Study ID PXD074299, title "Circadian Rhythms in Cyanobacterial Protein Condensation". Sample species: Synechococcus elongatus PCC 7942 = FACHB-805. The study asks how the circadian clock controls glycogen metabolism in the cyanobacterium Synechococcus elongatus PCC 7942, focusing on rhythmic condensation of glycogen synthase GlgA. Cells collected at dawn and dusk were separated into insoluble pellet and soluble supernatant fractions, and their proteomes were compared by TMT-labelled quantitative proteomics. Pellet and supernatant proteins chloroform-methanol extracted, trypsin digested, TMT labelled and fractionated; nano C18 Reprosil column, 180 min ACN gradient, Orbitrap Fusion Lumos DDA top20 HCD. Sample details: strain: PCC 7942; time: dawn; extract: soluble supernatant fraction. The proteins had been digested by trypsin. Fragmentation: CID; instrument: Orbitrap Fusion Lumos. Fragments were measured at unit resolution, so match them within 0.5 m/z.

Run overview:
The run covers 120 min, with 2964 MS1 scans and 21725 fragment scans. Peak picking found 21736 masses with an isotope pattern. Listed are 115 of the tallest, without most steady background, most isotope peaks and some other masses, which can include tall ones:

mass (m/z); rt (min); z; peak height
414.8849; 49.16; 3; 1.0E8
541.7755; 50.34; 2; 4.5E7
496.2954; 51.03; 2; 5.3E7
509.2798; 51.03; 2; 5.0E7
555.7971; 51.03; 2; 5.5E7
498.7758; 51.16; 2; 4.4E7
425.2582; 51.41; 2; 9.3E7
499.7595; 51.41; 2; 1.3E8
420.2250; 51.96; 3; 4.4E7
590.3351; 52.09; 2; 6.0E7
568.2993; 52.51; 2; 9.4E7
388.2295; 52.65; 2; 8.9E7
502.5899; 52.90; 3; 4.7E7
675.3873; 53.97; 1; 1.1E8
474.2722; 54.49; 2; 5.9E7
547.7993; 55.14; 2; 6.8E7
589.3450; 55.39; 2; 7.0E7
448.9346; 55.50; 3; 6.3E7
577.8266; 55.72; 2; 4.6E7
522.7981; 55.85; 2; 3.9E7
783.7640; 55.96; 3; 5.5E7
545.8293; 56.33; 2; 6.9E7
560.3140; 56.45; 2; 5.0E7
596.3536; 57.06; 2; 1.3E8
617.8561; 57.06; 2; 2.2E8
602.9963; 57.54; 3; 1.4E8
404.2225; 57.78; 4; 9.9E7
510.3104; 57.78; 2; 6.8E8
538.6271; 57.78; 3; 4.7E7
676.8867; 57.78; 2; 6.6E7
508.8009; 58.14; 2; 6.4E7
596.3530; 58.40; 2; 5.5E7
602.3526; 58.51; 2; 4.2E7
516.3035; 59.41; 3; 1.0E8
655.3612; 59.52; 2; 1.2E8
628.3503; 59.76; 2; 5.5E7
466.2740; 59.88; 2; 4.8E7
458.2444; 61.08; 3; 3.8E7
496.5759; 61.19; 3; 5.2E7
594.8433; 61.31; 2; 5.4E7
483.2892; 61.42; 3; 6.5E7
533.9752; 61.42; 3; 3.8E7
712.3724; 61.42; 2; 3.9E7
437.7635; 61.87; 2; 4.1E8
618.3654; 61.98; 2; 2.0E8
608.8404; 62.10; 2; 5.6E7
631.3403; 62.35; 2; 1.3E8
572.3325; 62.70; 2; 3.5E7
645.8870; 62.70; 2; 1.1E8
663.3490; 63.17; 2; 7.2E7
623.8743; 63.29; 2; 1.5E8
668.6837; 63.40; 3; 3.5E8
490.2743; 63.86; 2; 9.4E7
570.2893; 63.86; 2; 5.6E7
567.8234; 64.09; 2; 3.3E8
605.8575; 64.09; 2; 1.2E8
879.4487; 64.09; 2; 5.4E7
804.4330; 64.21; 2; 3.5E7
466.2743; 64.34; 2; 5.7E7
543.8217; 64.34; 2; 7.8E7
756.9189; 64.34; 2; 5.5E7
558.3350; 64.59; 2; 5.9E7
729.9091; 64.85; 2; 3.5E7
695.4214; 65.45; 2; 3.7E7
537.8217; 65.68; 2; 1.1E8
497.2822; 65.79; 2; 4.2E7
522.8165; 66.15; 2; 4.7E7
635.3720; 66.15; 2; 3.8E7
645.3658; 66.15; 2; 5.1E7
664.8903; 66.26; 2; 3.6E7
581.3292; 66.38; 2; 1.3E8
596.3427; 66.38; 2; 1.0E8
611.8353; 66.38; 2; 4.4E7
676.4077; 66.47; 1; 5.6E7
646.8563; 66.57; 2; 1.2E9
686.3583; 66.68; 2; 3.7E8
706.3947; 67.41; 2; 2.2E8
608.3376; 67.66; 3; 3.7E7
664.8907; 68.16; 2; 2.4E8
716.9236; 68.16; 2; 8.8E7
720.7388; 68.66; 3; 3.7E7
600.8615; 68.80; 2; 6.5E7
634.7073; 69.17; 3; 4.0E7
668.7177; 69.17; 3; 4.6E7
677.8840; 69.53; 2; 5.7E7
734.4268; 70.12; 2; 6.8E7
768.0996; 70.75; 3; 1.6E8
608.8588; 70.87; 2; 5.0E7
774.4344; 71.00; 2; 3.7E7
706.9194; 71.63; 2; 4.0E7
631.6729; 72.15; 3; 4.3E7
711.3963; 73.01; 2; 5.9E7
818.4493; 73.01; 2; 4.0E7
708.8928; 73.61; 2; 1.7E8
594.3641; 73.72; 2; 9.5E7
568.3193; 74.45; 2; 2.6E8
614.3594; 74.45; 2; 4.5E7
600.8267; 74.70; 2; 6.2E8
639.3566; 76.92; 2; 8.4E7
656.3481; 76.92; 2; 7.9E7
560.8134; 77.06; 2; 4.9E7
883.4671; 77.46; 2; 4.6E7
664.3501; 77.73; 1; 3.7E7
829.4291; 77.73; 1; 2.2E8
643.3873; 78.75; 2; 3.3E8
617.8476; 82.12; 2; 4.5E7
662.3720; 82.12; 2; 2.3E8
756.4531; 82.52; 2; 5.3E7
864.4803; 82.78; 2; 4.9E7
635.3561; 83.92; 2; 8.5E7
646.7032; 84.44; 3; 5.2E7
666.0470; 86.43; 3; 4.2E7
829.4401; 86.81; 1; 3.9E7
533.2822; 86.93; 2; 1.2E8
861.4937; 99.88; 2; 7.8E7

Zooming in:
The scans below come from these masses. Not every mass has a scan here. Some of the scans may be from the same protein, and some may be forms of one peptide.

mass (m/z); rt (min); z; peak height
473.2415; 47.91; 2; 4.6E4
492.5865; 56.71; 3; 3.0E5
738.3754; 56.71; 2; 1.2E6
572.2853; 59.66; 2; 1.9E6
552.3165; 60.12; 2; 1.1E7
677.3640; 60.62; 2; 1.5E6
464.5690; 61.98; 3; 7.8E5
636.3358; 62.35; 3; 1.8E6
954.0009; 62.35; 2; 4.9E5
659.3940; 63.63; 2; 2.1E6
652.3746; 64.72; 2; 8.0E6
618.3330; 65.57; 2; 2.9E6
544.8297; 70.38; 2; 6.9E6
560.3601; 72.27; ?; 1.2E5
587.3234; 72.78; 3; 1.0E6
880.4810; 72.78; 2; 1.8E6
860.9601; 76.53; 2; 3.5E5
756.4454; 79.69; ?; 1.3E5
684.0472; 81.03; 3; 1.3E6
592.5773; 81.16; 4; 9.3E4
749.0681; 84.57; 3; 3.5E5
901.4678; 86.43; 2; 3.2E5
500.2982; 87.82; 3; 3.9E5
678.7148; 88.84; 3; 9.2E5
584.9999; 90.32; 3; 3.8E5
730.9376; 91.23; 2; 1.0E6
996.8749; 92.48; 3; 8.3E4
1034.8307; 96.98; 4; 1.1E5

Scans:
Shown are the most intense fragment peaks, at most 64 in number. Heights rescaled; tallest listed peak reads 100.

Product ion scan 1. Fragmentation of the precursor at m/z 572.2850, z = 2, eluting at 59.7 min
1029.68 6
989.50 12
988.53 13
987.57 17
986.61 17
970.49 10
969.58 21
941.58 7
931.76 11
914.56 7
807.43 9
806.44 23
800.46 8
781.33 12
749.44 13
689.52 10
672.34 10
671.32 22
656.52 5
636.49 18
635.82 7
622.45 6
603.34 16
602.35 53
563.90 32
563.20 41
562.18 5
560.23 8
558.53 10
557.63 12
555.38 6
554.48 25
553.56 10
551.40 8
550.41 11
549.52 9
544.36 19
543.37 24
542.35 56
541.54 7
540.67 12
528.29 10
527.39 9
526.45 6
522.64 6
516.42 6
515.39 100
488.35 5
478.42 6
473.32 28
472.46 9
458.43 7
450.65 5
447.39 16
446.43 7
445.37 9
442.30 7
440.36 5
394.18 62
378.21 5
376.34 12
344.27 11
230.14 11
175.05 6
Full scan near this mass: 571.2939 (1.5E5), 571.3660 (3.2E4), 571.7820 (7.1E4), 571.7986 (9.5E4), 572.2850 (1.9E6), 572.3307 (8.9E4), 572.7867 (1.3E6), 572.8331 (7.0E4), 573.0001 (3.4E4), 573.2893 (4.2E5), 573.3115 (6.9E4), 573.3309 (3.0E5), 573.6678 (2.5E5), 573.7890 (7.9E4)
Candidate peptides:
1. [TMT6plex]-NEEFGYR [0.99]
From: site-specific DNA-methyltransferase (adenine-specific) (Synpcc7942_1060, Q31PC9)
Ions assigned:
175.05	y1 +R
542.35	y4 +FGY
671.32	y5 +E
800.46	y6 +E
344.27	b1 +[TMT6plex]-N
473.32	b2 +E
602.35	b3 +E
749.44	b4 +F
806.44	b5 +G
969.58	b6 +Y
378.21	y3-NH3
445.37	a2
941.58	a6
563.20	precursor-H2O++
543.37	y4 13C
603.34	b3 13C
672.34	y5 13C
807.43	b5 13C
970.49	b6 13C

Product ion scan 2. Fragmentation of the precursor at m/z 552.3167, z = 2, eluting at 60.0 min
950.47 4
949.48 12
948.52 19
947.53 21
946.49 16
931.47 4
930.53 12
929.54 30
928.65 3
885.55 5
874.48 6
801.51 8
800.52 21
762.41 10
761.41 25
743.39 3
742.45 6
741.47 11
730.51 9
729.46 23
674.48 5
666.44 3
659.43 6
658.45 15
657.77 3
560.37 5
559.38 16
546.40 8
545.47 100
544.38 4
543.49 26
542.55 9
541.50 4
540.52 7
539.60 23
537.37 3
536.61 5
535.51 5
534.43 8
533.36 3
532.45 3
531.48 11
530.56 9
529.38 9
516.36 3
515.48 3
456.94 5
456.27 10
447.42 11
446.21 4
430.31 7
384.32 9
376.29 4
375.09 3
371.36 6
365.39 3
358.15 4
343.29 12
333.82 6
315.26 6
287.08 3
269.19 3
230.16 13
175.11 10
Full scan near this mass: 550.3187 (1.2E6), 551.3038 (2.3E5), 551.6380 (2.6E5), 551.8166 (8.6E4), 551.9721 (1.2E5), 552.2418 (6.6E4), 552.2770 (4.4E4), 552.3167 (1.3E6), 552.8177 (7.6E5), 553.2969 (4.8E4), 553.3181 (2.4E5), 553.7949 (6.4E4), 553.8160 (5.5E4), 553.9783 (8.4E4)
Candidate peptides:
1. [TMT6plex]-LSEVAAER [0.99]
From: Tryptophan synthase alpha chain (trpA, Q31R76)
Ions assigned:
175.11	y1 +R
375.09	y3 +AE
446.21	y4 +A
545.47	y5 +V
674.48	y6 +E
761.41	y7 +S
343.29	b1 +[TMT6plex]-L
430.31	b2 +S
559.38	b3 +E
658.45	b4 +V
729.46	b5 +A
800.52	b6 +A
929.54	b7 +E
287.08	y2-NH3
358.15	y3-NH3
315.26	a1
531.48	a3
543.49	precursor-H2O++
546.40	y5 13C
560.37	b3 13C
659.43	b4 13C
730.51	b5 13C
762.41	y7 13C
801.51	b6 13C
930.53	b7 13C

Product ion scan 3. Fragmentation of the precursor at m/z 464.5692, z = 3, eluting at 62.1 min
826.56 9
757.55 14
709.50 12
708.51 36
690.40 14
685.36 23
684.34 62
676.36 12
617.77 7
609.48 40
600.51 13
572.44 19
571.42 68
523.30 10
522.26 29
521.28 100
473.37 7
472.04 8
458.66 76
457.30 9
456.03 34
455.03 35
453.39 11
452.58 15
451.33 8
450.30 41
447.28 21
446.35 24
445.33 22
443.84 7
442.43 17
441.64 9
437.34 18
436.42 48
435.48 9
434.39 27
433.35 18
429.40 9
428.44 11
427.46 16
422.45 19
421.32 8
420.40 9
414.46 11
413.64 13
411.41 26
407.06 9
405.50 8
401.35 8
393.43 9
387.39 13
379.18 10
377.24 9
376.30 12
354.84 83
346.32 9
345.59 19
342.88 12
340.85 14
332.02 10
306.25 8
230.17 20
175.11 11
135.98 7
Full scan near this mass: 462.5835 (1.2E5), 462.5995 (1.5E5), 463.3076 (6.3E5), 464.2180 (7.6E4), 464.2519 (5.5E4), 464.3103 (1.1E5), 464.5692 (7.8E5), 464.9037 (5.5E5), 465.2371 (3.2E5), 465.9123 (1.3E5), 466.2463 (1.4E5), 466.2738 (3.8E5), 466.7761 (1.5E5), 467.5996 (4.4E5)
Candidate peptides:
1. [TMT6plex]-LLDHYAC[Carbamidomethyl]DR [0.99]
From: UDP-N-acetylmuramate--L-alanine ligase (murC, P95836)
Ions assigned:
175.11	y1 +R
450.30	y3 +C[Carbamidomethyl]D
521.28	y4 +A
684.34	y5 +Y
342.88	y5++
411.41	y6++ +H
571.42	b3 +[TMT6plex]-LLD
708.51	b4 +H
354.84	b4++
436.42	b5++ +Y
472.04	b6++ +A
609.48	b8++ +C[Carbamidomethyl]D
427.46	b5-H2O++
600.51	b8-H2O++
458.66	precursor-H2O+++
135.98	Y immonium
451.33	y3 13C
522.26	y4 13C
572.44	b3 13C
685.36	y5 13C
709.50	b4 13C

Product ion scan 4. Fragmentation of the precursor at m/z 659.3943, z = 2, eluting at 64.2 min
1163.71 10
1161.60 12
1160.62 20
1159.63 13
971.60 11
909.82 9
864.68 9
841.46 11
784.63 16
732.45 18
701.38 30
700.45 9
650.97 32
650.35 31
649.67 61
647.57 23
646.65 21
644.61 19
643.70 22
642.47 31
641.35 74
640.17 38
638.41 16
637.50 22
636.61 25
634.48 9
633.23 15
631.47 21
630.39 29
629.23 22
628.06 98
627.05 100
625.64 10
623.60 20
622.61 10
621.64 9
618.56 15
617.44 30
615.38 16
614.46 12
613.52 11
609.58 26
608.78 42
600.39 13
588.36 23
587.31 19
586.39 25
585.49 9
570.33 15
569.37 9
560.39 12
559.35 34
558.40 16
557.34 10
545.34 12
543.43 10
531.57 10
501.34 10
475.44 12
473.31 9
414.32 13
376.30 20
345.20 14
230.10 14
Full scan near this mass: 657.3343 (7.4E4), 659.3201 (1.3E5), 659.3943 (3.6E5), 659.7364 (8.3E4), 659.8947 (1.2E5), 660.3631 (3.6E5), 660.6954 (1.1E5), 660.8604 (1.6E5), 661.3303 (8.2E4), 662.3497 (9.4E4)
Candidate peptides:
1. [TMT6plex]-DQIDQLK[TMT6plex] [0.90]
From: DUF3084 domain-containing protein (Synpcc7942_0128, Q31S09)
Ions assigned:
376.30	y1 +K[TMT6plex]
617.44	y3 +QL
732.45	y4 +D
345.20	b1 +[TMT6plex]-D
473.31	b2 +Q
586.39	b3 +I
701.38	b4 +D
600.39	y3-NH3
569.37	b3-NH3
558.40	a3
650.35	precursor-H2O++
618.56	y3 13C

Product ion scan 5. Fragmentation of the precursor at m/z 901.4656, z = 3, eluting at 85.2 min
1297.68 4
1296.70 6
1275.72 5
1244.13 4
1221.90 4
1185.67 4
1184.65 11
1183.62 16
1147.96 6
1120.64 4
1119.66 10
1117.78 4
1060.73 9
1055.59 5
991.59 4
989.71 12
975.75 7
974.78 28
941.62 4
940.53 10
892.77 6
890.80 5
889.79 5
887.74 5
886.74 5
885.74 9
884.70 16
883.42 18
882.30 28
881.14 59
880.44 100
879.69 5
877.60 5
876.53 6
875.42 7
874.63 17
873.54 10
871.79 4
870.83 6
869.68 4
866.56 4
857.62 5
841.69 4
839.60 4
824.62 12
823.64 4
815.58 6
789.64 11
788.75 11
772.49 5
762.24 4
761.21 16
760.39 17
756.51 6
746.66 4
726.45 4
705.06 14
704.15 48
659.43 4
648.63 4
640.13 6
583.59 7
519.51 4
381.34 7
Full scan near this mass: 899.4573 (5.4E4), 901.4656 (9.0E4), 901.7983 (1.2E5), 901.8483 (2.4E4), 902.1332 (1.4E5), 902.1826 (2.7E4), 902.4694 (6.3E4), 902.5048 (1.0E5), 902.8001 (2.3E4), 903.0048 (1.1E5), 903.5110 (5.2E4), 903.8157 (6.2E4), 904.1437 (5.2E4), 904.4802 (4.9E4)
Candidate peptides:
1. [TMT6plex]-YRPDFEQLQIGADTGM[Oxidation]LLFSR [0.99]
From: Aminotransferase (Synpcc7942_2258, Q31KY1)
Ions assigned:
839.60	y7
940.53	y8 +T
1055.59	y9 +D
1183.62	y11 +GA
1296.70	y12 +I
704.15	b9++
788.75	b11++ +IG
880.44	a5
760.39	b10++ or y14-H2O++
824.62	b12++ or y15-H2O++
941.62	y8 13C
1184.65	y11 13C
1297.68	y12 13C

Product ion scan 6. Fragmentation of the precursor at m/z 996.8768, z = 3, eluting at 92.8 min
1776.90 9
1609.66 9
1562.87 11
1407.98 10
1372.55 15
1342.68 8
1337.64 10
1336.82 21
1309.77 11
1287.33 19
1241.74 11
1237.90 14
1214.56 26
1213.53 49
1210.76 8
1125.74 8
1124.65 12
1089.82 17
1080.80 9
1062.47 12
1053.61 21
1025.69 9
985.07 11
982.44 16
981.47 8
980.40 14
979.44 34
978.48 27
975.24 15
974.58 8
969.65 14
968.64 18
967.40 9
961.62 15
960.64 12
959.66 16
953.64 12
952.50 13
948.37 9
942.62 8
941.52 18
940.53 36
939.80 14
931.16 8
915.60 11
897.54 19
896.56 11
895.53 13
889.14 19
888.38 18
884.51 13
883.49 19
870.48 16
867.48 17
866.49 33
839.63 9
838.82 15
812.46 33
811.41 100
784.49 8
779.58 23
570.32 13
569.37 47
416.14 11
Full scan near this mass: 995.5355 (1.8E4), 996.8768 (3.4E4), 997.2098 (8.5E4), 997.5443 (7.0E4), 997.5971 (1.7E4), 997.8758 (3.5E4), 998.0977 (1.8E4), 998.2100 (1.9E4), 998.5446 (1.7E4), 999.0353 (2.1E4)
Candidate peptides:
1. [TMT6plex]-ILLPLSPDYTGYGGVC[Carbamidomethyl]LEPQAVVAAR [0.90]
From: Aminotransferase (Synpcc7942_2258, Q31KY1)
Ions assigned:
416.14	y4
811.41	y8
940.53	y9 +E
1053.61	y10 +L
1213.53	y11 +C[Carbamidomethyl]
1062.47	y20++
1210.76	y23++ +PLS
569.37	b3 +[TMT6plex]-ILL
779.58	b5 +PL
866.49	b6 +S
1241.74	b9 +PDY
1342.68	b10 +T
1562.87	b12 +GY
838.82	b14++ +GG
888.38	b15++ +V
968.64	b16++ +C[Carbamidomethyl]
1089.82	b18++ +LE
1237.90	b21++ +PQA
1287.33	b22++ +V
1336.82	b23++ +V
1407.98	b25++ +AA
959.66	b16-H2O++
570.32	b3 13C
812.46	y8 13C
867.48	b6 13C
941.52	y9 13C
1214.56	y11 13C

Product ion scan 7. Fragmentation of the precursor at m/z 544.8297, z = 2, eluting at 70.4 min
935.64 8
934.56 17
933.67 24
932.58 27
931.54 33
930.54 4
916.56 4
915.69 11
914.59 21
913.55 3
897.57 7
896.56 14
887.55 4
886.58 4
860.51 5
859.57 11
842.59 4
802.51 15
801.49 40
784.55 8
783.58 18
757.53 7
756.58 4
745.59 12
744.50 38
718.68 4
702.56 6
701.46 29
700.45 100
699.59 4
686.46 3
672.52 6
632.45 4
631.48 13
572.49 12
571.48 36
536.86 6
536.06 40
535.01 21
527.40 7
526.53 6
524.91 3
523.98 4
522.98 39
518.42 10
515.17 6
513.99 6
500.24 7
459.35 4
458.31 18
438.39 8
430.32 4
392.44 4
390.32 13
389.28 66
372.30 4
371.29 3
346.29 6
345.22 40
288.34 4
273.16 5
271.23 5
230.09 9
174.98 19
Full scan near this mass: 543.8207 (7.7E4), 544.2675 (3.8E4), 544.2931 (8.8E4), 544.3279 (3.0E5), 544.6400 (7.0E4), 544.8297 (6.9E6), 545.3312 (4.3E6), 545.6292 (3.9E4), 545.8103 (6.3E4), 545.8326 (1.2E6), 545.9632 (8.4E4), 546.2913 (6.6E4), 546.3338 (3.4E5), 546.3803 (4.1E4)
Candidate peptides:
1. [TMT6plex]-DIIETLR [0.85]
2. [TMT6plex]-DLLETLR [0.10]
The I/L forms fit the peaks equally well.
From: Aminotransferase (Synpcc7942_2258, Q31KY1)
Ions assigned (top candidate):
288.34	y2 +LR
389.28	y3 +T
518.42	y4 +E
631.48	y5 +I
744.50	y6 +I
345.22	b1 +[TMT6plex]-D
458.31	b2 +I
571.48	b3 +I
700.45	b4 +E
801.49	b5 +T
914.59	b6 +L
271.23	y2-NH3
371.29	y3-H2O
372.30	y3-NH3
500.24	y4-H2O
896.56	b6-H2O
430.32	a2
886.58	a6
536.06	precursor-H2O++
390.32	y3 13C
459.35	b2 13C
572.49	b3 13C
632.45	y5 13C
701.46	b4 13C
745.59	y6 13C
802.51	b5 13C
897.57	b6-H2O 13C
915.69	b6 13C

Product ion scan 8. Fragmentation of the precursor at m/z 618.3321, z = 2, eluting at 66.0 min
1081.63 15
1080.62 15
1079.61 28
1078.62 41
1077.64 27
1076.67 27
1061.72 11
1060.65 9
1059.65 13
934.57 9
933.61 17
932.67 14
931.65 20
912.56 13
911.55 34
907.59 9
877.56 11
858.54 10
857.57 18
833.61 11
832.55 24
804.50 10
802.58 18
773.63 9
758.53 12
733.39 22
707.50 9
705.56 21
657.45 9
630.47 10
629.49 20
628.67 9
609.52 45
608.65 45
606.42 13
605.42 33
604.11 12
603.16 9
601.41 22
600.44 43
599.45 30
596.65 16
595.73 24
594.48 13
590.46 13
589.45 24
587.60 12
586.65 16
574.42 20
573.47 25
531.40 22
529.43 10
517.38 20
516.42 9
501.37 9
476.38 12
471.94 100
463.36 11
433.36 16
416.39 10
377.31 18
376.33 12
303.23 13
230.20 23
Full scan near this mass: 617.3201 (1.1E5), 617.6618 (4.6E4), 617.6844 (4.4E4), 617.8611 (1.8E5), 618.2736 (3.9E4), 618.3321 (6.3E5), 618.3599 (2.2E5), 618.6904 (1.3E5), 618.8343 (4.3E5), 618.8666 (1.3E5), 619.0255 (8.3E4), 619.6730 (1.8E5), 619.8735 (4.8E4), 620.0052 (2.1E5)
Candidate peptides:
1. [TMT6plex]-EGLAGFEGAR [0.90]
From: UDP-N-acetylmuramate--L-alanine ligase (murC, P95836)
Ions assigned:
303.23	y3 +GAR
707.50	y7
877.56	y9 +GL
416.39	b2 +[TMT6plex]-EG
529.43	b3 +L
600.44	b4 +A
657.45	b5 +G
804.50	b6 +F
933.61	b7 +E
1061.72	b9 +GA
501.37	a3
601.41	b4 13C
934.57	b7 13C

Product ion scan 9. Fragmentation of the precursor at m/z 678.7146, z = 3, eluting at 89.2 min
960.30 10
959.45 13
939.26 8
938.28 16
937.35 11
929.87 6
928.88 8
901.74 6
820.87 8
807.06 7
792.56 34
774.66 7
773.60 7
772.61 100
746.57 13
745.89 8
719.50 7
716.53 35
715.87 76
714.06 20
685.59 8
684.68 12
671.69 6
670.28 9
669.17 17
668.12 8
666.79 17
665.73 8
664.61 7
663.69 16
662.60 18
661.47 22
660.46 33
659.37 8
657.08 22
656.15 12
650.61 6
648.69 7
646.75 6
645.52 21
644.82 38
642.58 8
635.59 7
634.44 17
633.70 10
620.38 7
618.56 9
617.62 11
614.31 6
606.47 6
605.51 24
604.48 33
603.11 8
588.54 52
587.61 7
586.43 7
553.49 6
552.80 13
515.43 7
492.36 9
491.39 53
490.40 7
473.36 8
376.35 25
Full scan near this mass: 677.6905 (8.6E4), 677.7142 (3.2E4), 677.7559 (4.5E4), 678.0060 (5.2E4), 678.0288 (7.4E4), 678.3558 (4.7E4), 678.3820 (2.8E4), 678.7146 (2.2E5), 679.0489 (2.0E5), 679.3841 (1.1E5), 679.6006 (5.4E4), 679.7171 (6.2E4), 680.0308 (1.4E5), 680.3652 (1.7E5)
Candidate peptides:
1. [TMT6plex]-MSAQAVTDAAIAAIDK[TMT6plex] [0.90]
From: 2,3-bisphosphoglycerate-independent phosphoglycerate mutase (gpmI, Q31R18)
Ions assigned:
376.35	y1 +K[TMT6plex]
491.39	y2 +D
604.48	y3 +I
746.57	y5 +AA
659.37	y11++
552.80	b9++
588.54	b10++ +A
644.82	b11++ +I
715.87	b13++ +AA
772.61	b14++ +I
473.36	y2-H2O
586.43	y3-H2O
492.36	y2 13C

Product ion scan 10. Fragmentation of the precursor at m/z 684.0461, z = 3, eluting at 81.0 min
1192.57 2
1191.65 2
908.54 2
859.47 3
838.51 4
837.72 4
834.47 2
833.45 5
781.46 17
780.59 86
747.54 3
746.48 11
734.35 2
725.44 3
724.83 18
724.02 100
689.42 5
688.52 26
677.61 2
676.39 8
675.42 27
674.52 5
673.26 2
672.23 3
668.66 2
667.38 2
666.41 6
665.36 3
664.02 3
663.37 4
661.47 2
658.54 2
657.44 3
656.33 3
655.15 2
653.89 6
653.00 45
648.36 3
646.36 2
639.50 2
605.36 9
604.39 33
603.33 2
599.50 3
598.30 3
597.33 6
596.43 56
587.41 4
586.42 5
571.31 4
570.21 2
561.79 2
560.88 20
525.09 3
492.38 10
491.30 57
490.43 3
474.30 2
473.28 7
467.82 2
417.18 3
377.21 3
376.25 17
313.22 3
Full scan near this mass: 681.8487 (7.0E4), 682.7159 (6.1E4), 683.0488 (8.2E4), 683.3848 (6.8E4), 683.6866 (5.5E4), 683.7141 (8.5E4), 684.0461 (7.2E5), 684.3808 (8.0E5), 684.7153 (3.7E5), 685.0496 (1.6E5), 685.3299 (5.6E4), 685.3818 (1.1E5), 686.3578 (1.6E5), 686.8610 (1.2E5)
Relative to scan 9, the neutral mass is about 15.99 Da heavier. Recurring here: scan 9's y1, y2, y3 and y5. Moved by the same mass, divided by the ion's charge: scan 9's b9++ to 560.88, b10++ to 596.43, b11++ to 653.00, b13++ to 724.02, b14++ to 780.59.
Candidate peptides:
1. [TMT6plex]-M[Oxidation]SAQAVTDAAIAAIDK[TMT6plex] [0.99]
From: 2,3-bisphosphoglycerate-independent phosphoglycerate mutase (gpmI, Q31R18)
Ions assigned:
376.25	y1 +K[TMT6plex]
491.30	y2 +D
604.39	y3 +I
675.42	y4 +A
746.48	y5 +A
859.47	y6 +I
663.37	b4
734.35	b5 +A
833.45	b6 +V
560.88	b9++ +TDA
1191.65	b10 +A
596.43	b10++
653.00	b11++ +I
688.52	b12++ +A
724.02	b13++ +A
780.59	b14++ +I
473.28	y2-H2O
586.42	y3-H2O
657.44	y4-H2O
646.36	b4-NH3
474.30	y2-H2O 13C
492.38	y2 13C
605.36	y3 13C
658.54	y4-H2O 13C
676.39	y4 13C
747.54	y5 13C
834.47	b6 13C
1192.57	b10 13C

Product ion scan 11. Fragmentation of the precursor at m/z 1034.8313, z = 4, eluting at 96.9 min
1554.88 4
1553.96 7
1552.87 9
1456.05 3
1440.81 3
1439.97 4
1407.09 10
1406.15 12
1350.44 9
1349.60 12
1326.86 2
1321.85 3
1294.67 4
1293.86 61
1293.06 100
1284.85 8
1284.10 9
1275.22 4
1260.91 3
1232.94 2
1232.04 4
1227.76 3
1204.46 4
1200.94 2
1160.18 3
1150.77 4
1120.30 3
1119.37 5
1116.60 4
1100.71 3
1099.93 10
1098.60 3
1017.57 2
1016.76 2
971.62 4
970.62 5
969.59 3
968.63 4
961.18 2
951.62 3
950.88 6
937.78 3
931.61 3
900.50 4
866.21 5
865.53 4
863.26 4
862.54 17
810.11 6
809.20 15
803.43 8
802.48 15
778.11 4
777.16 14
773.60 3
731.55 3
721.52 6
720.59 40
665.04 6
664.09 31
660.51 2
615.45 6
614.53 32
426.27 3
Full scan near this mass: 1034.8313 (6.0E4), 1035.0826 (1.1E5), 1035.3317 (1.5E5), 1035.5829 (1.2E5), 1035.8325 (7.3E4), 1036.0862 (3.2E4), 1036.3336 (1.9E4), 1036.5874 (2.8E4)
Candidate peptides:
1. [TMT6plex]-TVWDAPAQEVILPSTTGQLGILPGHAPLLSALDTGVLR [0.90]
From: ATP synthase epsilon chain (atpC, P0A2Z8)
Ions assigned:
660.51	y6
773.60	y7 +L
931.61	y9 +SA
809.20	y16++
865.53	y17++ +L
1099.93	y22++
1200.94	y24++ +TT
1293.06	y26++ +PS
862.54	y26+++
1349.60	y27++ +L
731.55	b4
802.48	b5 +A
970.62	b7 +PA
1098.60	b8 +Q
1227.76	b9 +E
614.53	b9++
1326.86	b10 +V
1439.97	b11 +I
720.59	b11++
1552.87	b12 +L
777.16	b12++
1260.91	b22++
426.27	y4-H2O
1406.15	y28++ or b25++
803.43	b5 13C
971.62	b7 13C
1440.81	b11 13C
1553.96	b12 13C

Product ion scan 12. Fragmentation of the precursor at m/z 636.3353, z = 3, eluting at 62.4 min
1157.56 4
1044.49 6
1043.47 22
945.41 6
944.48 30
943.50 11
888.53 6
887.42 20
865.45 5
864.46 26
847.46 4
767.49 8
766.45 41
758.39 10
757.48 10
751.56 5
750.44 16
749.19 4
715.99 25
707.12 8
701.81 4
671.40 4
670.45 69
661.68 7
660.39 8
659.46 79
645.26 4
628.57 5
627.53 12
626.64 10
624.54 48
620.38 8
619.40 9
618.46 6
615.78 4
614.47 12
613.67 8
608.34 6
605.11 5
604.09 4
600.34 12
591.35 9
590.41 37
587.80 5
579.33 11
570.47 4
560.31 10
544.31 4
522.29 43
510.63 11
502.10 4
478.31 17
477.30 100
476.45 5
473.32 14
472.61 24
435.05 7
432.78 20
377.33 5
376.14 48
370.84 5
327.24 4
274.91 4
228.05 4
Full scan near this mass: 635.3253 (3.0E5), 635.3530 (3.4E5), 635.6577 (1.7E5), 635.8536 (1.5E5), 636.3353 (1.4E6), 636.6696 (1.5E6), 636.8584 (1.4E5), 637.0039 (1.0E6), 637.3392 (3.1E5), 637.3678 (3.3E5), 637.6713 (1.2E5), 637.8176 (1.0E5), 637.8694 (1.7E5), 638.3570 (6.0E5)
Candidate peptides:
1. [TMT6plex]-DTNPTEGVNC[Carbamidomethyl]ITK[TMT6plex] [0.99]
From: 2,3-bisphosphoglycerate-independent phosphoglycerate mutase (gpmI, Q31R18)
Ions assigned:
376.14	y1 +K[TMT6plex]
477.30	y2 +T
590.41	y3 +I
750.44	y4 +C[Carbamidomethyl]
864.46	y5 +N
432.78	y5++
510.63	y7++ +GV
560.31	b3 +[TMT6plex]-DTN
758.39	b5 +PT
887.42	b6 +E
944.48	b7 +G
472.61	b7++
1043.47	b8 +V
522.29	b8++
1157.56	b9 +N
579.33	b9++
659.46	b10++ +C[Carbamidomethyl]
715.99	b11++ +I
766.45	b12++ +T
847.46	y5-NH3
570.47	b9-H2O++
707.12	b11-H2O++
757.48	b12-H2O++
377.33	y1 13C
478.31	y2 13C
591.35	y3 13C
751.56	y4 13C
865.45	y5 13C
888.53	b6 13C
945.41	b7 13C
1044.49	b8 13C

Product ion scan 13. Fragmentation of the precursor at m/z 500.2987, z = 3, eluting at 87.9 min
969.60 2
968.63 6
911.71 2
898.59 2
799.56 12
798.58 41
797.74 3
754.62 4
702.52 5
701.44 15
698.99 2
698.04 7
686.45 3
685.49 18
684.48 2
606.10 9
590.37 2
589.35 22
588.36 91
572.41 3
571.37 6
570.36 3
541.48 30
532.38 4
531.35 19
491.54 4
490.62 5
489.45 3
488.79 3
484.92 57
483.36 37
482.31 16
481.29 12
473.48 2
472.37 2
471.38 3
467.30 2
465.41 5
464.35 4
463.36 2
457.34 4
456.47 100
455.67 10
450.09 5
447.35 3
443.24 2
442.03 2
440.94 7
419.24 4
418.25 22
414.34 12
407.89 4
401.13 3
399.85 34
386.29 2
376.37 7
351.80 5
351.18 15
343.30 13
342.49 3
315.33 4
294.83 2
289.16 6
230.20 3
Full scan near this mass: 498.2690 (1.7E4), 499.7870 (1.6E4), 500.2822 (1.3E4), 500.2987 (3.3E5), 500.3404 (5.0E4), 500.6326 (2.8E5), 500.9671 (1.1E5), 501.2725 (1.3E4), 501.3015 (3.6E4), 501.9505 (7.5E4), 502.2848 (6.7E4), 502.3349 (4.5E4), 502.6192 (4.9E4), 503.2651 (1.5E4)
Candidate peptides:
1. [TMT6plex]-NLDLLLGLENR [0.99]
From: Septum site-determining protein MinD (Synpcc7942_0896, Q31PU3)
Ions assigned:
289.16	y2 +NR
418.25	y3 +E
531.35	y4 +L
588.36	y5 +G
701.44	y6 +L
351.18	y6++
407.89	y7++ +L
464.35	y8++ +L
685.49	b4
798.58	b5 +L
399.85	b5++
911.71	b6 +L
456.47	b6++
968.63	b7 +G
484.92	b7++
541.48	b8++ +L
606.10	b9++ +E
571.37	y5-NH3
447.35	b6-H2O++
419.24	y3 13C
589.35	y5 13C
686.45	b4 13C
702.52	y6 13C
799.56	b5 13C
969.60	b7 13C

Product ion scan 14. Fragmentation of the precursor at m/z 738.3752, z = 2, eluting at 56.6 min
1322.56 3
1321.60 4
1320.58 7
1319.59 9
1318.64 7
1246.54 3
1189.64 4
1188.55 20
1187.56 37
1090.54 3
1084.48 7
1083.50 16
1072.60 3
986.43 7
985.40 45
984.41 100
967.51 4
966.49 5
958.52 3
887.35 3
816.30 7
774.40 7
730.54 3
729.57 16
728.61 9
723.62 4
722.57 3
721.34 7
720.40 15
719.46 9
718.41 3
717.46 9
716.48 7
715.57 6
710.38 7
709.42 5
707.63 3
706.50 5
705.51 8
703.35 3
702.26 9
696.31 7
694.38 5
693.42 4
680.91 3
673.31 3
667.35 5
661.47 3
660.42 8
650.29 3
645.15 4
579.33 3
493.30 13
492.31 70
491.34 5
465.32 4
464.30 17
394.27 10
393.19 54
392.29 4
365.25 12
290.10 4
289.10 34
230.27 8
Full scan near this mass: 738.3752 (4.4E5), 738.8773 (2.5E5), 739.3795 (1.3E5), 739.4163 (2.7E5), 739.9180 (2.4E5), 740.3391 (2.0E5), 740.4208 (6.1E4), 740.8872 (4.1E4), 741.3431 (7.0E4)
Candidate peptides:
1. [TMT6plex]-YVPAGGPSGGN[Deamidated]GGR [0.99]
From: GTPase Obg (obg, Q31PN0)
Ions assigned:
289.10	y3 +GGR
702.26	y8
816.30	y10 +GG
887.35	y11 +A
984.41	y12 +P
1083.50	y13 +V
393.19	b1 +[TMT6plex]-Y
492.31	b2 +V
660.42	b4 +PA
717.46	b5 +G
774.40	b6 +G
958.52	b8 +PS
1072.60	b10 +GG
1187.56	b11 +N[Deamidated]
966.49	y12-H2O
365.25	a1
464.30	a2
729.57	precursor-H2O++
394.27	b1 13C
493.30	b2 13C
661.47	b4 13C
703.35	y8 13C
718.41	b5 13C
967.51	y12-H2O 13C
985.40	y12 13C
1084.48	y13 13C
1188.55	b11 13C

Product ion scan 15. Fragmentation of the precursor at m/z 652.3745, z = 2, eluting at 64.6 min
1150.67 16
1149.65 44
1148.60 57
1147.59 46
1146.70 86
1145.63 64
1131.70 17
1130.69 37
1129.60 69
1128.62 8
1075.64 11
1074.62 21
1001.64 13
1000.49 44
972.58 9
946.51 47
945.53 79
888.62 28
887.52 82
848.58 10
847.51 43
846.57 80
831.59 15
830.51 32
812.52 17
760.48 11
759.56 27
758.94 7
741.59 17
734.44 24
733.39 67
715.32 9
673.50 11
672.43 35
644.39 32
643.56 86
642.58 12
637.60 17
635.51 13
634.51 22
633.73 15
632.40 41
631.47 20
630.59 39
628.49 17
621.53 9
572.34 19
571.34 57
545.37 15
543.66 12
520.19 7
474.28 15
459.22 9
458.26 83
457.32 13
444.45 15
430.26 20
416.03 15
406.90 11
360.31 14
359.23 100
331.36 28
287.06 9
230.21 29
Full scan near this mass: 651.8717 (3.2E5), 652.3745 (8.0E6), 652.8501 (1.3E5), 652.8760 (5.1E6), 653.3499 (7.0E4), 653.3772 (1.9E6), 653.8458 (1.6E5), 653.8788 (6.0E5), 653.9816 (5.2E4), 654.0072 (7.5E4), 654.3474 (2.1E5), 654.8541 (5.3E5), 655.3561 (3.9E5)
Candidate peptides:
1. [TMT6plex]-EVLTSAGLER [0.99]
From: Protein-export membrane protein SecF (secF, Q31RZ6)
Ions assigned:
474.28	y4
545.37	y5 +A
632.40	y6 +S
733.39	y7 +T
846.57	y8 +L
945.53	y9 +V
359.23	b1 +[TMT6plex]-E
458.26	b2 +V
571.34	b3 +L
672.43	b4 +T
759.56	b5 +S
830.51	b6 +A
887.52	b7 +G
1000.49	b8 +L
1129.60	b9 +E
457.32	y4-NH3
812.52	b6-H2O
331.36	a1
430.26	a2
972.58	a8
643.56	precursor-H2O++
360.31	b1 13C
459.22	b2 13C
572.34	b3 13C
673.50	b4 13C
734.44	y7 13C
760.48	b5 13C
831.59	b6 13C
847.51	y8 13C
888.62	b7 13C
946.51	y9 13C
1001.64	b8 13C
1130.69	b9 13C

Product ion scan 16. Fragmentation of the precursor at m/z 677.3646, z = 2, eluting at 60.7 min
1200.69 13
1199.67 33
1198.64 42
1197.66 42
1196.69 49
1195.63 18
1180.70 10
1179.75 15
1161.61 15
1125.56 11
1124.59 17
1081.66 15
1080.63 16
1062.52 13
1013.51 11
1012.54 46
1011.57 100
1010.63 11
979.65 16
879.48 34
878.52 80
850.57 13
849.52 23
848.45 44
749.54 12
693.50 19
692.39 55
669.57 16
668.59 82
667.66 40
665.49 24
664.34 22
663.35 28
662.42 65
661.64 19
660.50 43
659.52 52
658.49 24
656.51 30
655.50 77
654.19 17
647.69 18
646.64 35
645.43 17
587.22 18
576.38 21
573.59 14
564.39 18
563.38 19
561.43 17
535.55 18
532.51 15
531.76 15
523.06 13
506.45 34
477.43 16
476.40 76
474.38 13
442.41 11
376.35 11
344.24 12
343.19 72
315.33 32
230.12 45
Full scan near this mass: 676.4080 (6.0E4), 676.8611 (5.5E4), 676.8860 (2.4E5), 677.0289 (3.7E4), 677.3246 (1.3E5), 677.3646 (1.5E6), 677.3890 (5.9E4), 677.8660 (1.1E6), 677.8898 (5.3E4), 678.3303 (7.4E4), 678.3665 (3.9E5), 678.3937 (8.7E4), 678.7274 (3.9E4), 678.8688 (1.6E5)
Candidate peptides:
1. [TMT6plex]-IYGEGETTVR [0.99]
From: ATPase (Synpcc7942_1414, Q31NC5)
Ions assigned:
476.40	y4
662.42	y6 +GE
848.45	y8 +GE
1011.57	y9 +Y
343.19	b1 +[TMT6plex]-I
563.38	b3 +YG
692.39	b4 +E
749.54	b5 +G
878.52	b6 +E
979.65	b7 +T
1080.63	b8 +T
1179.75	b9 +V
645.43	y6-NH3
1062.52	b8-H2O
1161.61	b9-H2O
315.33	a1
535.55	a3
506.45	b2 or y9++
668.59	precursor-H2O++
477.43	y4 13C
663.35	y6 13C
693.50	b4 13C
849.52	y8 13C
879.48	b6 13C
1012.54	y9 13C
1180.70	b9 13C

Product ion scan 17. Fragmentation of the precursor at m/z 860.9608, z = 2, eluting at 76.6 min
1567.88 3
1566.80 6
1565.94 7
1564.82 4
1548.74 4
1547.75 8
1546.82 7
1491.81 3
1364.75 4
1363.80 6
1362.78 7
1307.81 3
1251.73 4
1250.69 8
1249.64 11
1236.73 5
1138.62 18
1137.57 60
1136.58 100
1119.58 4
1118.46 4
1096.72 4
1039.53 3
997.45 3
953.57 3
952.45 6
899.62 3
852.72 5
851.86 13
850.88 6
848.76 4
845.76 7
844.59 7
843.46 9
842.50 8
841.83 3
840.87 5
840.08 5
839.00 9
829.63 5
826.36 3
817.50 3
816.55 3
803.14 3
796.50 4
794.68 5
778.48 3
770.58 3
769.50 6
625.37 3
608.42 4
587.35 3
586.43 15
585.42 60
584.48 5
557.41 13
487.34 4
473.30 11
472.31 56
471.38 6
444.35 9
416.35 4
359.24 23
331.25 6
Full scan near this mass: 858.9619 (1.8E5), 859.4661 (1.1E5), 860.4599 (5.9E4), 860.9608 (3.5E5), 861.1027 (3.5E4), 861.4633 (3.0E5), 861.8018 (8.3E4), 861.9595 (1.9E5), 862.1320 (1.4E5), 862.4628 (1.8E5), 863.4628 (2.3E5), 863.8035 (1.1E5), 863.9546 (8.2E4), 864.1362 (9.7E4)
Candidate peptides:
1. [TMT6plex]-ELIPSPMVATYDR [0.99]
From: 2,3-bisphosphoglycerate-independent phosphoglycerate mutase (gpmI, Q31R18)
Ions assigned:
952.45	y8
1039.53	y9 +S
1136.58	y10 +P
1249.64	y11 +I
1362.78	y12 +L
359.24	b1 +[TMT6plex]-E
472.31	b2 +L
585.42	b3 +I
769.50	b5 +PS
997.45	b7 +PM
1096.72	b8 +V
1546.82	b12
1118.46	y10-H2O
1119.58	y10-NH3
331.25	a1
444.35	a2
557.41	a3
851.86	precursor-H2O++
473.30	b2 13C
586.43	b3 13C
770.58	b5 13C
953.57	y8 13C
1137.57	y10 13C
1363.80	y12 13C
1547.75	b12 13C

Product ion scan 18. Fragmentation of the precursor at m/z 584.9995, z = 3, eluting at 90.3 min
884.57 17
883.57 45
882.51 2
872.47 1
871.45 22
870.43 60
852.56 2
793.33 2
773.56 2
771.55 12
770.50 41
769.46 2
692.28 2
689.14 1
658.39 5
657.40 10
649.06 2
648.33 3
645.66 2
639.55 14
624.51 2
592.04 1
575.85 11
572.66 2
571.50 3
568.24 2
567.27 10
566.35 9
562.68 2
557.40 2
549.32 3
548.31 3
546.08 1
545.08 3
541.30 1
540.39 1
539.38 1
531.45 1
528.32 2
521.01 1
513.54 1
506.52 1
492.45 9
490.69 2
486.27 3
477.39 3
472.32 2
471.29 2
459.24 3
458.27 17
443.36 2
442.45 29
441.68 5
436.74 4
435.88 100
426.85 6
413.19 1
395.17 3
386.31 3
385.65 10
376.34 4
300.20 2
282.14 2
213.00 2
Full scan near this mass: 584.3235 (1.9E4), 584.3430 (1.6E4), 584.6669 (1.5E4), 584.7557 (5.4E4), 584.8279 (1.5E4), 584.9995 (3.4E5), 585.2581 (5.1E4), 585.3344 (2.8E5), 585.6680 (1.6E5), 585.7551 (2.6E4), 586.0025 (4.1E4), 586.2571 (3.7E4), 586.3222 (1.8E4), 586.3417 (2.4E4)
Candidate peptides:
1. [TMT6plex]-QLDALLPDSLPWR [0.99]
From: Aminotransferase (Synpcc7942_2258, Q31KY1)
Ions assigned:
458.27	y3 +PWR
571.50	y4 +L
773.56	y6 +DS
870.43	y7 +P
435.88	y7++
492.45	y8++ +L
657.40	b4
770.50	b5 +L
883.57	b6 +L
442.45	b6++
548.31	b8++ +PD
648.33	b10++ +SL
426.85	y7-H2O++
639.55	b10-H2O++
459.24	y3 13C
771.55	b5 13C
871.45	y7 13C
884.57	b6 13C

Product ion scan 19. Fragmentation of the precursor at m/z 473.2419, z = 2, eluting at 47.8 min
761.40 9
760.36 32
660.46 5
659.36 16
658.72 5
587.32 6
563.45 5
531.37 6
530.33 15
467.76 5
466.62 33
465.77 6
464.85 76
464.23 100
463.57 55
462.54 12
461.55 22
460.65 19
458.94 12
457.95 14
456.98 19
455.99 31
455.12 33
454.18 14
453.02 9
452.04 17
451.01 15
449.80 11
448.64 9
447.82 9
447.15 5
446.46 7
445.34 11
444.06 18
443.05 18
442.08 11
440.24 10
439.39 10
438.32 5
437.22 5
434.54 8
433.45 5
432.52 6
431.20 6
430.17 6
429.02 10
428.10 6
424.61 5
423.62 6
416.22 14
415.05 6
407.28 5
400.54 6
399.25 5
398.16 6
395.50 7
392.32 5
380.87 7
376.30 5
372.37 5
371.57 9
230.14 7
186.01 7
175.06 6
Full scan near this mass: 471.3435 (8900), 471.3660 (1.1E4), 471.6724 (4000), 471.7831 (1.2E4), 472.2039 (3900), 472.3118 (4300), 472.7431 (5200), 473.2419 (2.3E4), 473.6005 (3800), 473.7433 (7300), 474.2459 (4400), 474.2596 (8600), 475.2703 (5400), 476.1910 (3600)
Candidate peptides:
1. NATEGNAIR [0.98]
From: 2,3-bisphosphoglycerate-independent phosphoglycerate mutase (gpmI, Q31R18)
Ions assigned:
175.06	y1 +R
530.33	y5
659.36	y6 +E
760.36	y7 +T
186.01	b2 +NA
416.22	b4 +TE
587.32	b6 +GN
398.16	b4-H2O
455.12	b5-H2O
464.23	precursor-H2O++
531.37	y5 13C
660.46	y6 13C
761.40	y7 13C

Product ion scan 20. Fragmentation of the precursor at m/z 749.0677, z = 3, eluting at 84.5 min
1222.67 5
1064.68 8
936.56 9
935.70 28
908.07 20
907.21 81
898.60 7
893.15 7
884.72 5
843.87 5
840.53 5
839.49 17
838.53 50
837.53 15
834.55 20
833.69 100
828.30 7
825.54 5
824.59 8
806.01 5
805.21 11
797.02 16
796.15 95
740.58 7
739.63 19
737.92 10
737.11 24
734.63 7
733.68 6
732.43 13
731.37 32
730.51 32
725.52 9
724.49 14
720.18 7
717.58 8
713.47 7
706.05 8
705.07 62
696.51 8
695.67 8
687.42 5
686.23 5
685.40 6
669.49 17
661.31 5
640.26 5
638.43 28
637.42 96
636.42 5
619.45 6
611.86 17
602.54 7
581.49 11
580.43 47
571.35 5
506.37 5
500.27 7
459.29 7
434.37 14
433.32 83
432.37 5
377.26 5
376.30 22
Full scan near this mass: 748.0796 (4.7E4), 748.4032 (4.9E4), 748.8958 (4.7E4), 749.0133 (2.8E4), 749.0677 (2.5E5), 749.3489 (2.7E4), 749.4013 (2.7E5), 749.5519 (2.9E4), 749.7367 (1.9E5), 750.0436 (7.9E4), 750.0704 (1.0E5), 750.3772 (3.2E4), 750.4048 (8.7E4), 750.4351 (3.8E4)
Candidate peptides:
1. [TMT6plex]-LYAFNPEGTDASLGFGK[TMT6plex] [0.99]
From: TonB C-terminal domain-containing protein (Synpcc7942_2338, Q31KQ1)
Ions assigned:
376.30	y1 +K[TMT6plex]
433.32	y2 +G
580.43	y3 +F
637.42	y4 +G
837.53	y6 +SL
506.37	b2 +[TMT6plex]-LY
724.49	b4 +AF
838.53	b5 +N
1064.68	b7 +PE
1222.67	b9 +GT
611.86	b9++
669.49	b10++ +D
705.07	b11++ +A
805.21	b13++ +SL
833.69	b14++ +G
907.21	b15++ +F
935.70	b16++ +G
619.45	y4-H2O
739.63	b12-H2O++
796.15	b13-H2O++
824.59	b14-H2O++
377.26	y1 13C
434.37	y2 13C
581.49	y3 13C
638.43	y4 13C
839.49	b5 13C

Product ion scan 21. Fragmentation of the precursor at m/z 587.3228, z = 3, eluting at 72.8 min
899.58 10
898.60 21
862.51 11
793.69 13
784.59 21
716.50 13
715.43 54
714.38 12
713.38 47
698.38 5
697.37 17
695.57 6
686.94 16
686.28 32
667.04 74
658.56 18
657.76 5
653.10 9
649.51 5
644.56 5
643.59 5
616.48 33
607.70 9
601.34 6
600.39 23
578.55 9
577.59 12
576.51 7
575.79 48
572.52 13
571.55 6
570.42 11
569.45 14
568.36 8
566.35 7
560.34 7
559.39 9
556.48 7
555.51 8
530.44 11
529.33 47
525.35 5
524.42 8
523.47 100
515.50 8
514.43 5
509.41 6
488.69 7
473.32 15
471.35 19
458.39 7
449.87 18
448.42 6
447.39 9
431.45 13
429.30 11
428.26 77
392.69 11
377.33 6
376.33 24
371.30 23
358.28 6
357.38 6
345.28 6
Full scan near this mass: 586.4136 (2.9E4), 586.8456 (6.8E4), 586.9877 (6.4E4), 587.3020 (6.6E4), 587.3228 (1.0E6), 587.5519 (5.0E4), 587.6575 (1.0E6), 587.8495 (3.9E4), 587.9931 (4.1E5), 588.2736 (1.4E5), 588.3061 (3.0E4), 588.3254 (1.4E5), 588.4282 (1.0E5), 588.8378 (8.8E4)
Candidate peptides:
1. [TMT6plex]-QILEANFDATGPVR [0.99]
From: DNA-binding domain-containing protein (Synpcc7942_0966, Q31PM3)
Ions assigned:
371.30	y3 +PVR
428.26	y4 +G
529.33	y5 +T
600.39	y6 +A
715.43	y7 +D
862.51	y8 +F
488.69	y9++ +N
471.35	b2 +[TMT6plex]-QI
713.38	b4 +LE
898.60	b6 +AN
523.47	b7++ +F
616.48	b9++ +DA
667.04	b10++ +T
793.69	b13++ +GPV
784.59	b5 or b13-H2O++
429.30	y4 13C
530.44	y5 13C
601.34	y6 13C
714.38	b4 13C
716.50	y7 13C
899.58	b6 13C

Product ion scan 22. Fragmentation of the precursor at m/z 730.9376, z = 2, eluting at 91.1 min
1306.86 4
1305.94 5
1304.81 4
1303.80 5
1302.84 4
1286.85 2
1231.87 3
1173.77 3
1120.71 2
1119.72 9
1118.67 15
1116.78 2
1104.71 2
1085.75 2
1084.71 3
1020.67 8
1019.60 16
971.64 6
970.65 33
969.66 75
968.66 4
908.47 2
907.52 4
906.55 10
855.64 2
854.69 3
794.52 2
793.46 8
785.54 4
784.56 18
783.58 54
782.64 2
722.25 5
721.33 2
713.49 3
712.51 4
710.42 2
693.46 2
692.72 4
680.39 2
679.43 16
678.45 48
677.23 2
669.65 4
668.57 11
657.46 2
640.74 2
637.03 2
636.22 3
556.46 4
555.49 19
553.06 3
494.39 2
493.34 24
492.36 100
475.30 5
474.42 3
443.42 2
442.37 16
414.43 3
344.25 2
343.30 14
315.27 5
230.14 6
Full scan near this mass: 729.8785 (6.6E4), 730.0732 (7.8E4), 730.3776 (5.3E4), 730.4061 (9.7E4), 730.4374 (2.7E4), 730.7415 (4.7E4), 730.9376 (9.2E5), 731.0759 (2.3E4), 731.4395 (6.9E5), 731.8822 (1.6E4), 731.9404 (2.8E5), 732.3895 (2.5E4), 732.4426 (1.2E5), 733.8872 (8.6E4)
Candidate peptides:
1. [TMT6plex]-LVLIDADFGLR [0.99]
From: Septum site-determining protein MinD (Synpcc7942_0896, Q31PU3)
Ions assigned:
492.36	y4
678.45	y6 +AD
793.46	y7 +D
906.55	y8 +I
1019.60	y9 +L
1118.67	y10 +V
343.30	b1 +[TMT6plex]-L
442.37	b2 +V
555.49	b3 +L
668.57	b4 +I
783.58	b5 +D
854.69	b6 +A
969.66	b7 +D
1116.78	b8 +F
1173.77	b9 +G
1286.85	b10 +L
474.42	y4-H2O
475.30	y4-NH3
315.27	a1
414.43	a2
443.42	b2 13C
493.34	y4 13C
556.46	b3 13C
669.65	b4 13C
679.43	y6 13C
784.56	b5 13C
794.52	y7 13C
855.64	b6 13C
907.52	y8 13C
970.65	b7 13C
1020.67	y9 13C
1119.72	y10 13C

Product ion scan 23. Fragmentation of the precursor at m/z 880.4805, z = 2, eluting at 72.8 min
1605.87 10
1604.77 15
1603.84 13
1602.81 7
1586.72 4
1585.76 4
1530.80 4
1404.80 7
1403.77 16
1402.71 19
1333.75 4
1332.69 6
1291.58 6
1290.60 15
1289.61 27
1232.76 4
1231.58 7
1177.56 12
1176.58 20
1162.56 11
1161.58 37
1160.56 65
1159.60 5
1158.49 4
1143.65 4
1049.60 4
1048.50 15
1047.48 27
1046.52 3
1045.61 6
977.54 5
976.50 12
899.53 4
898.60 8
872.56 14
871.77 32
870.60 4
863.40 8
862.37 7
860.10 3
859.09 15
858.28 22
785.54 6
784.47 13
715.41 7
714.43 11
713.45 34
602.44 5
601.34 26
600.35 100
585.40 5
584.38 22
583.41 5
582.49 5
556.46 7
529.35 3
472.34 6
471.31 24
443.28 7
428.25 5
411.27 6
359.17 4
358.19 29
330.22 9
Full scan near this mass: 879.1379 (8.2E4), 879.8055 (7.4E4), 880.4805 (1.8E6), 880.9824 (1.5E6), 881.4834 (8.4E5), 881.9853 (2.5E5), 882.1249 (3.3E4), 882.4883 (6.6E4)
The same neutral mass as scan 21, at another charge and at about the same time. Recurring here: that scan's b2, b4, b6, y4, y5, y6 and y8.
Candidate peptides:
1. [TMT6plex]-QILEANFDATGPVR [0.99]
From: DNA-binding domain-containing protein (Synpcc7942_0966, Q31PM3)
Ions assigned:
428.25	y4
529.35	y5 +T
600.35	y6 +A
862.37	y8 +FD
976.50	y9 +N
1047.48	y10 +A
1176.58	y11 +E
1289.61	y12 +L
1402.71	y13 +I
358.19	b1 +[TMT6plex]-Q
471.31	b2 +I
584.38	b3 +L
713.45	b4 +E
784.47	b5 +A
898.60	b6 +N
1045.61	b7 +F
1160.56	b8 +D
1231.58	b9 +A
1332.69	b10 +T
1585.76	b13 +GPV
411.27	y4-NH3
583.41	y6-NH3
1158.49	y11-H2O
1159.60	y11-NH3
1143.65	b8-NH3
330.22	a1
443.28	a2
556.46	a3
870.60	a6
871.77	precursor-H2O++
359.17	b1 13C
472.34	b2 13C
585.40	b3 13C
601.34	y6 13C
714.43	b4 13C
785.54	b5 13C
899.53	b6 13C
977.54	y9 13C
1046.52	b7 13C
1048.50	y10 13C
1161.58	b8 13C
1177.56	y11 13C
1232.76	b9 13C
1290.60	y12 13C
1333.75	b10 13C
1403.77	y13 13C
1586.72	b13 13C

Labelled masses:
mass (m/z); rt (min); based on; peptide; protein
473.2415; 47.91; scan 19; NATEGNAIR; gpmI
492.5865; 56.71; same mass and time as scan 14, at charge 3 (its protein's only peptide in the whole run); [TMT6plex]-YVPAGGPSGGN[Deamidated]GGR; obg (rests on one peptide)
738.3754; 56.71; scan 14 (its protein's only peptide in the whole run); [TMT6plex]-YVPAGGPSGGN[Deamidated]GGR; obg (rests on one peptide)
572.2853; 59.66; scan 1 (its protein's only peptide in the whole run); [TMT6plex]-NEEFGYR; site-specific DNA-methyltransferase (adenine-specific) (Q31PC9) (rests on one peptide)
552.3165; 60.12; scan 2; [TMT6plex]-LSEVAAER; trpA
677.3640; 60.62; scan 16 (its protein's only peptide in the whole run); [TMT6plex]-IYGEGETTVR; ATPase (Q31NC5) (rests on one peptide)
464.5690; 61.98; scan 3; [TMT6plex]-LLDHYAC[Carbamidomethyl]DR; murC
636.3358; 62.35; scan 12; [TMT6plex]-DTNPTEGVNC[Carbamidomethyl]ITK[TMT6plex]; gpmI
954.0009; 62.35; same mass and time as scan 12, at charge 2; [TMT6plex]-DTNPTEGVNC[Carbamidomethyl]ITK[TMT6plex]; gpmI
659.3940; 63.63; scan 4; [TMT6plex]-DQIDQLK[TMT6plex]; DUF3084 domain-containing protein (Q31S09)
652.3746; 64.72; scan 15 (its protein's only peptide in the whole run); [TMT6plex]-EVLTSAGLER; secF (rests on one peptide)
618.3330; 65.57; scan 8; [TMT6plex]-EGLAGFEGAR; murC
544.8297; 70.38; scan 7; [TMT6plex]-DIIETLR; Aminotransferase (Q31KY1)
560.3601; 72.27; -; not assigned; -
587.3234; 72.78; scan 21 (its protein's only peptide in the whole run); [TMT6plex]-QILEANFDATGPVR; DNA-binding domain-containing protein (Q31PM3) (rests on one peptide)
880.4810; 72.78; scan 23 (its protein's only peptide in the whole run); [TMT6plex]-QILEANFDATGPVR; DNA-binding domain-containing protein (Q31PM3) (rests on one peptide)
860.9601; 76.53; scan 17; [TMT6plex]-ELIPSPMVATYDR; gpmI
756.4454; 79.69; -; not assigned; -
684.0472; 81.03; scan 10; [TMT6plex]-M[Oxidation]SAQAVTDAAIAAIDK[TMT6plex]; gpmI
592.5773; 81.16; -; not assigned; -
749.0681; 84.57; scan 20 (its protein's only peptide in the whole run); [TMT6plex]-LYAFNPEGTDASLGFGK[TMT6plex]; TonB C-terminal domain-containing protein (Q31KQ1) (rests on one peptide)
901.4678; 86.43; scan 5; [TMT6plex]-YRPDFEQLQIGADTGM[Oxidation]LLFSR; Aminotransferase (Q31KY1)
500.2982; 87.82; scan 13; [TMT6plex]-NLDLLLGLENR; Septum site-determining protein MinD (Q31PU3)
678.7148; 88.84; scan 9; [TMT6plex]-MSAQAVTDAAIAAIDK[TMT6plex]; gpmI
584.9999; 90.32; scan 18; [TMT6plex]-QLDALLPDSLPWR; Aminotransferase (Q31KY1)
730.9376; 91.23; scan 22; [TMT6plex]-LVLIDADFGLR; Septum site-determining protein MinD (Q31PU3)
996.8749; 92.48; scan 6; [TMT6plex]-ILLPLSPDYTGYGGVC[Carbamidomethyl]LEPQAVVAAR; Aminotransferase (Q31KY1)
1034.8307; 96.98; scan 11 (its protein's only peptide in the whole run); [TMT6plex]-TVWDAPAQEVILPSTTGQLGILPGHAPLLSALDTGVLR; atpC (rests on one peptide)

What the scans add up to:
- Scans 3 and 8: 2 peptides of UDP-N-acetylmuramate--L-alanine ligase (murC, P95836). These scans cover residues 309-318 and 467-475 of its 478 residues.
- Scans 5, 6, 7 and 18: 4 peptides of Aminotransferase (Synpcc7942_2258, Q31KY1). These scans cover residues 25-31, 135-160, 173-193 and 326-338 of its 427 residues.
- Scans 9, 10, 12, 17 and 19: 4 peptides of 2,3-bisphosphoglycerate-independent phosphoglycerate mutase (gpmI, Q31R18). These scans cover residues 21-29, 157-169, 353-365 and 369-384 of its 532 residues.
- Scans 13 and 22: 2 peptides of Septum site-determining protein MinD (Synpcc7942_0896, Q31PU3). These scans cover residues 34-55 of its 268 residues.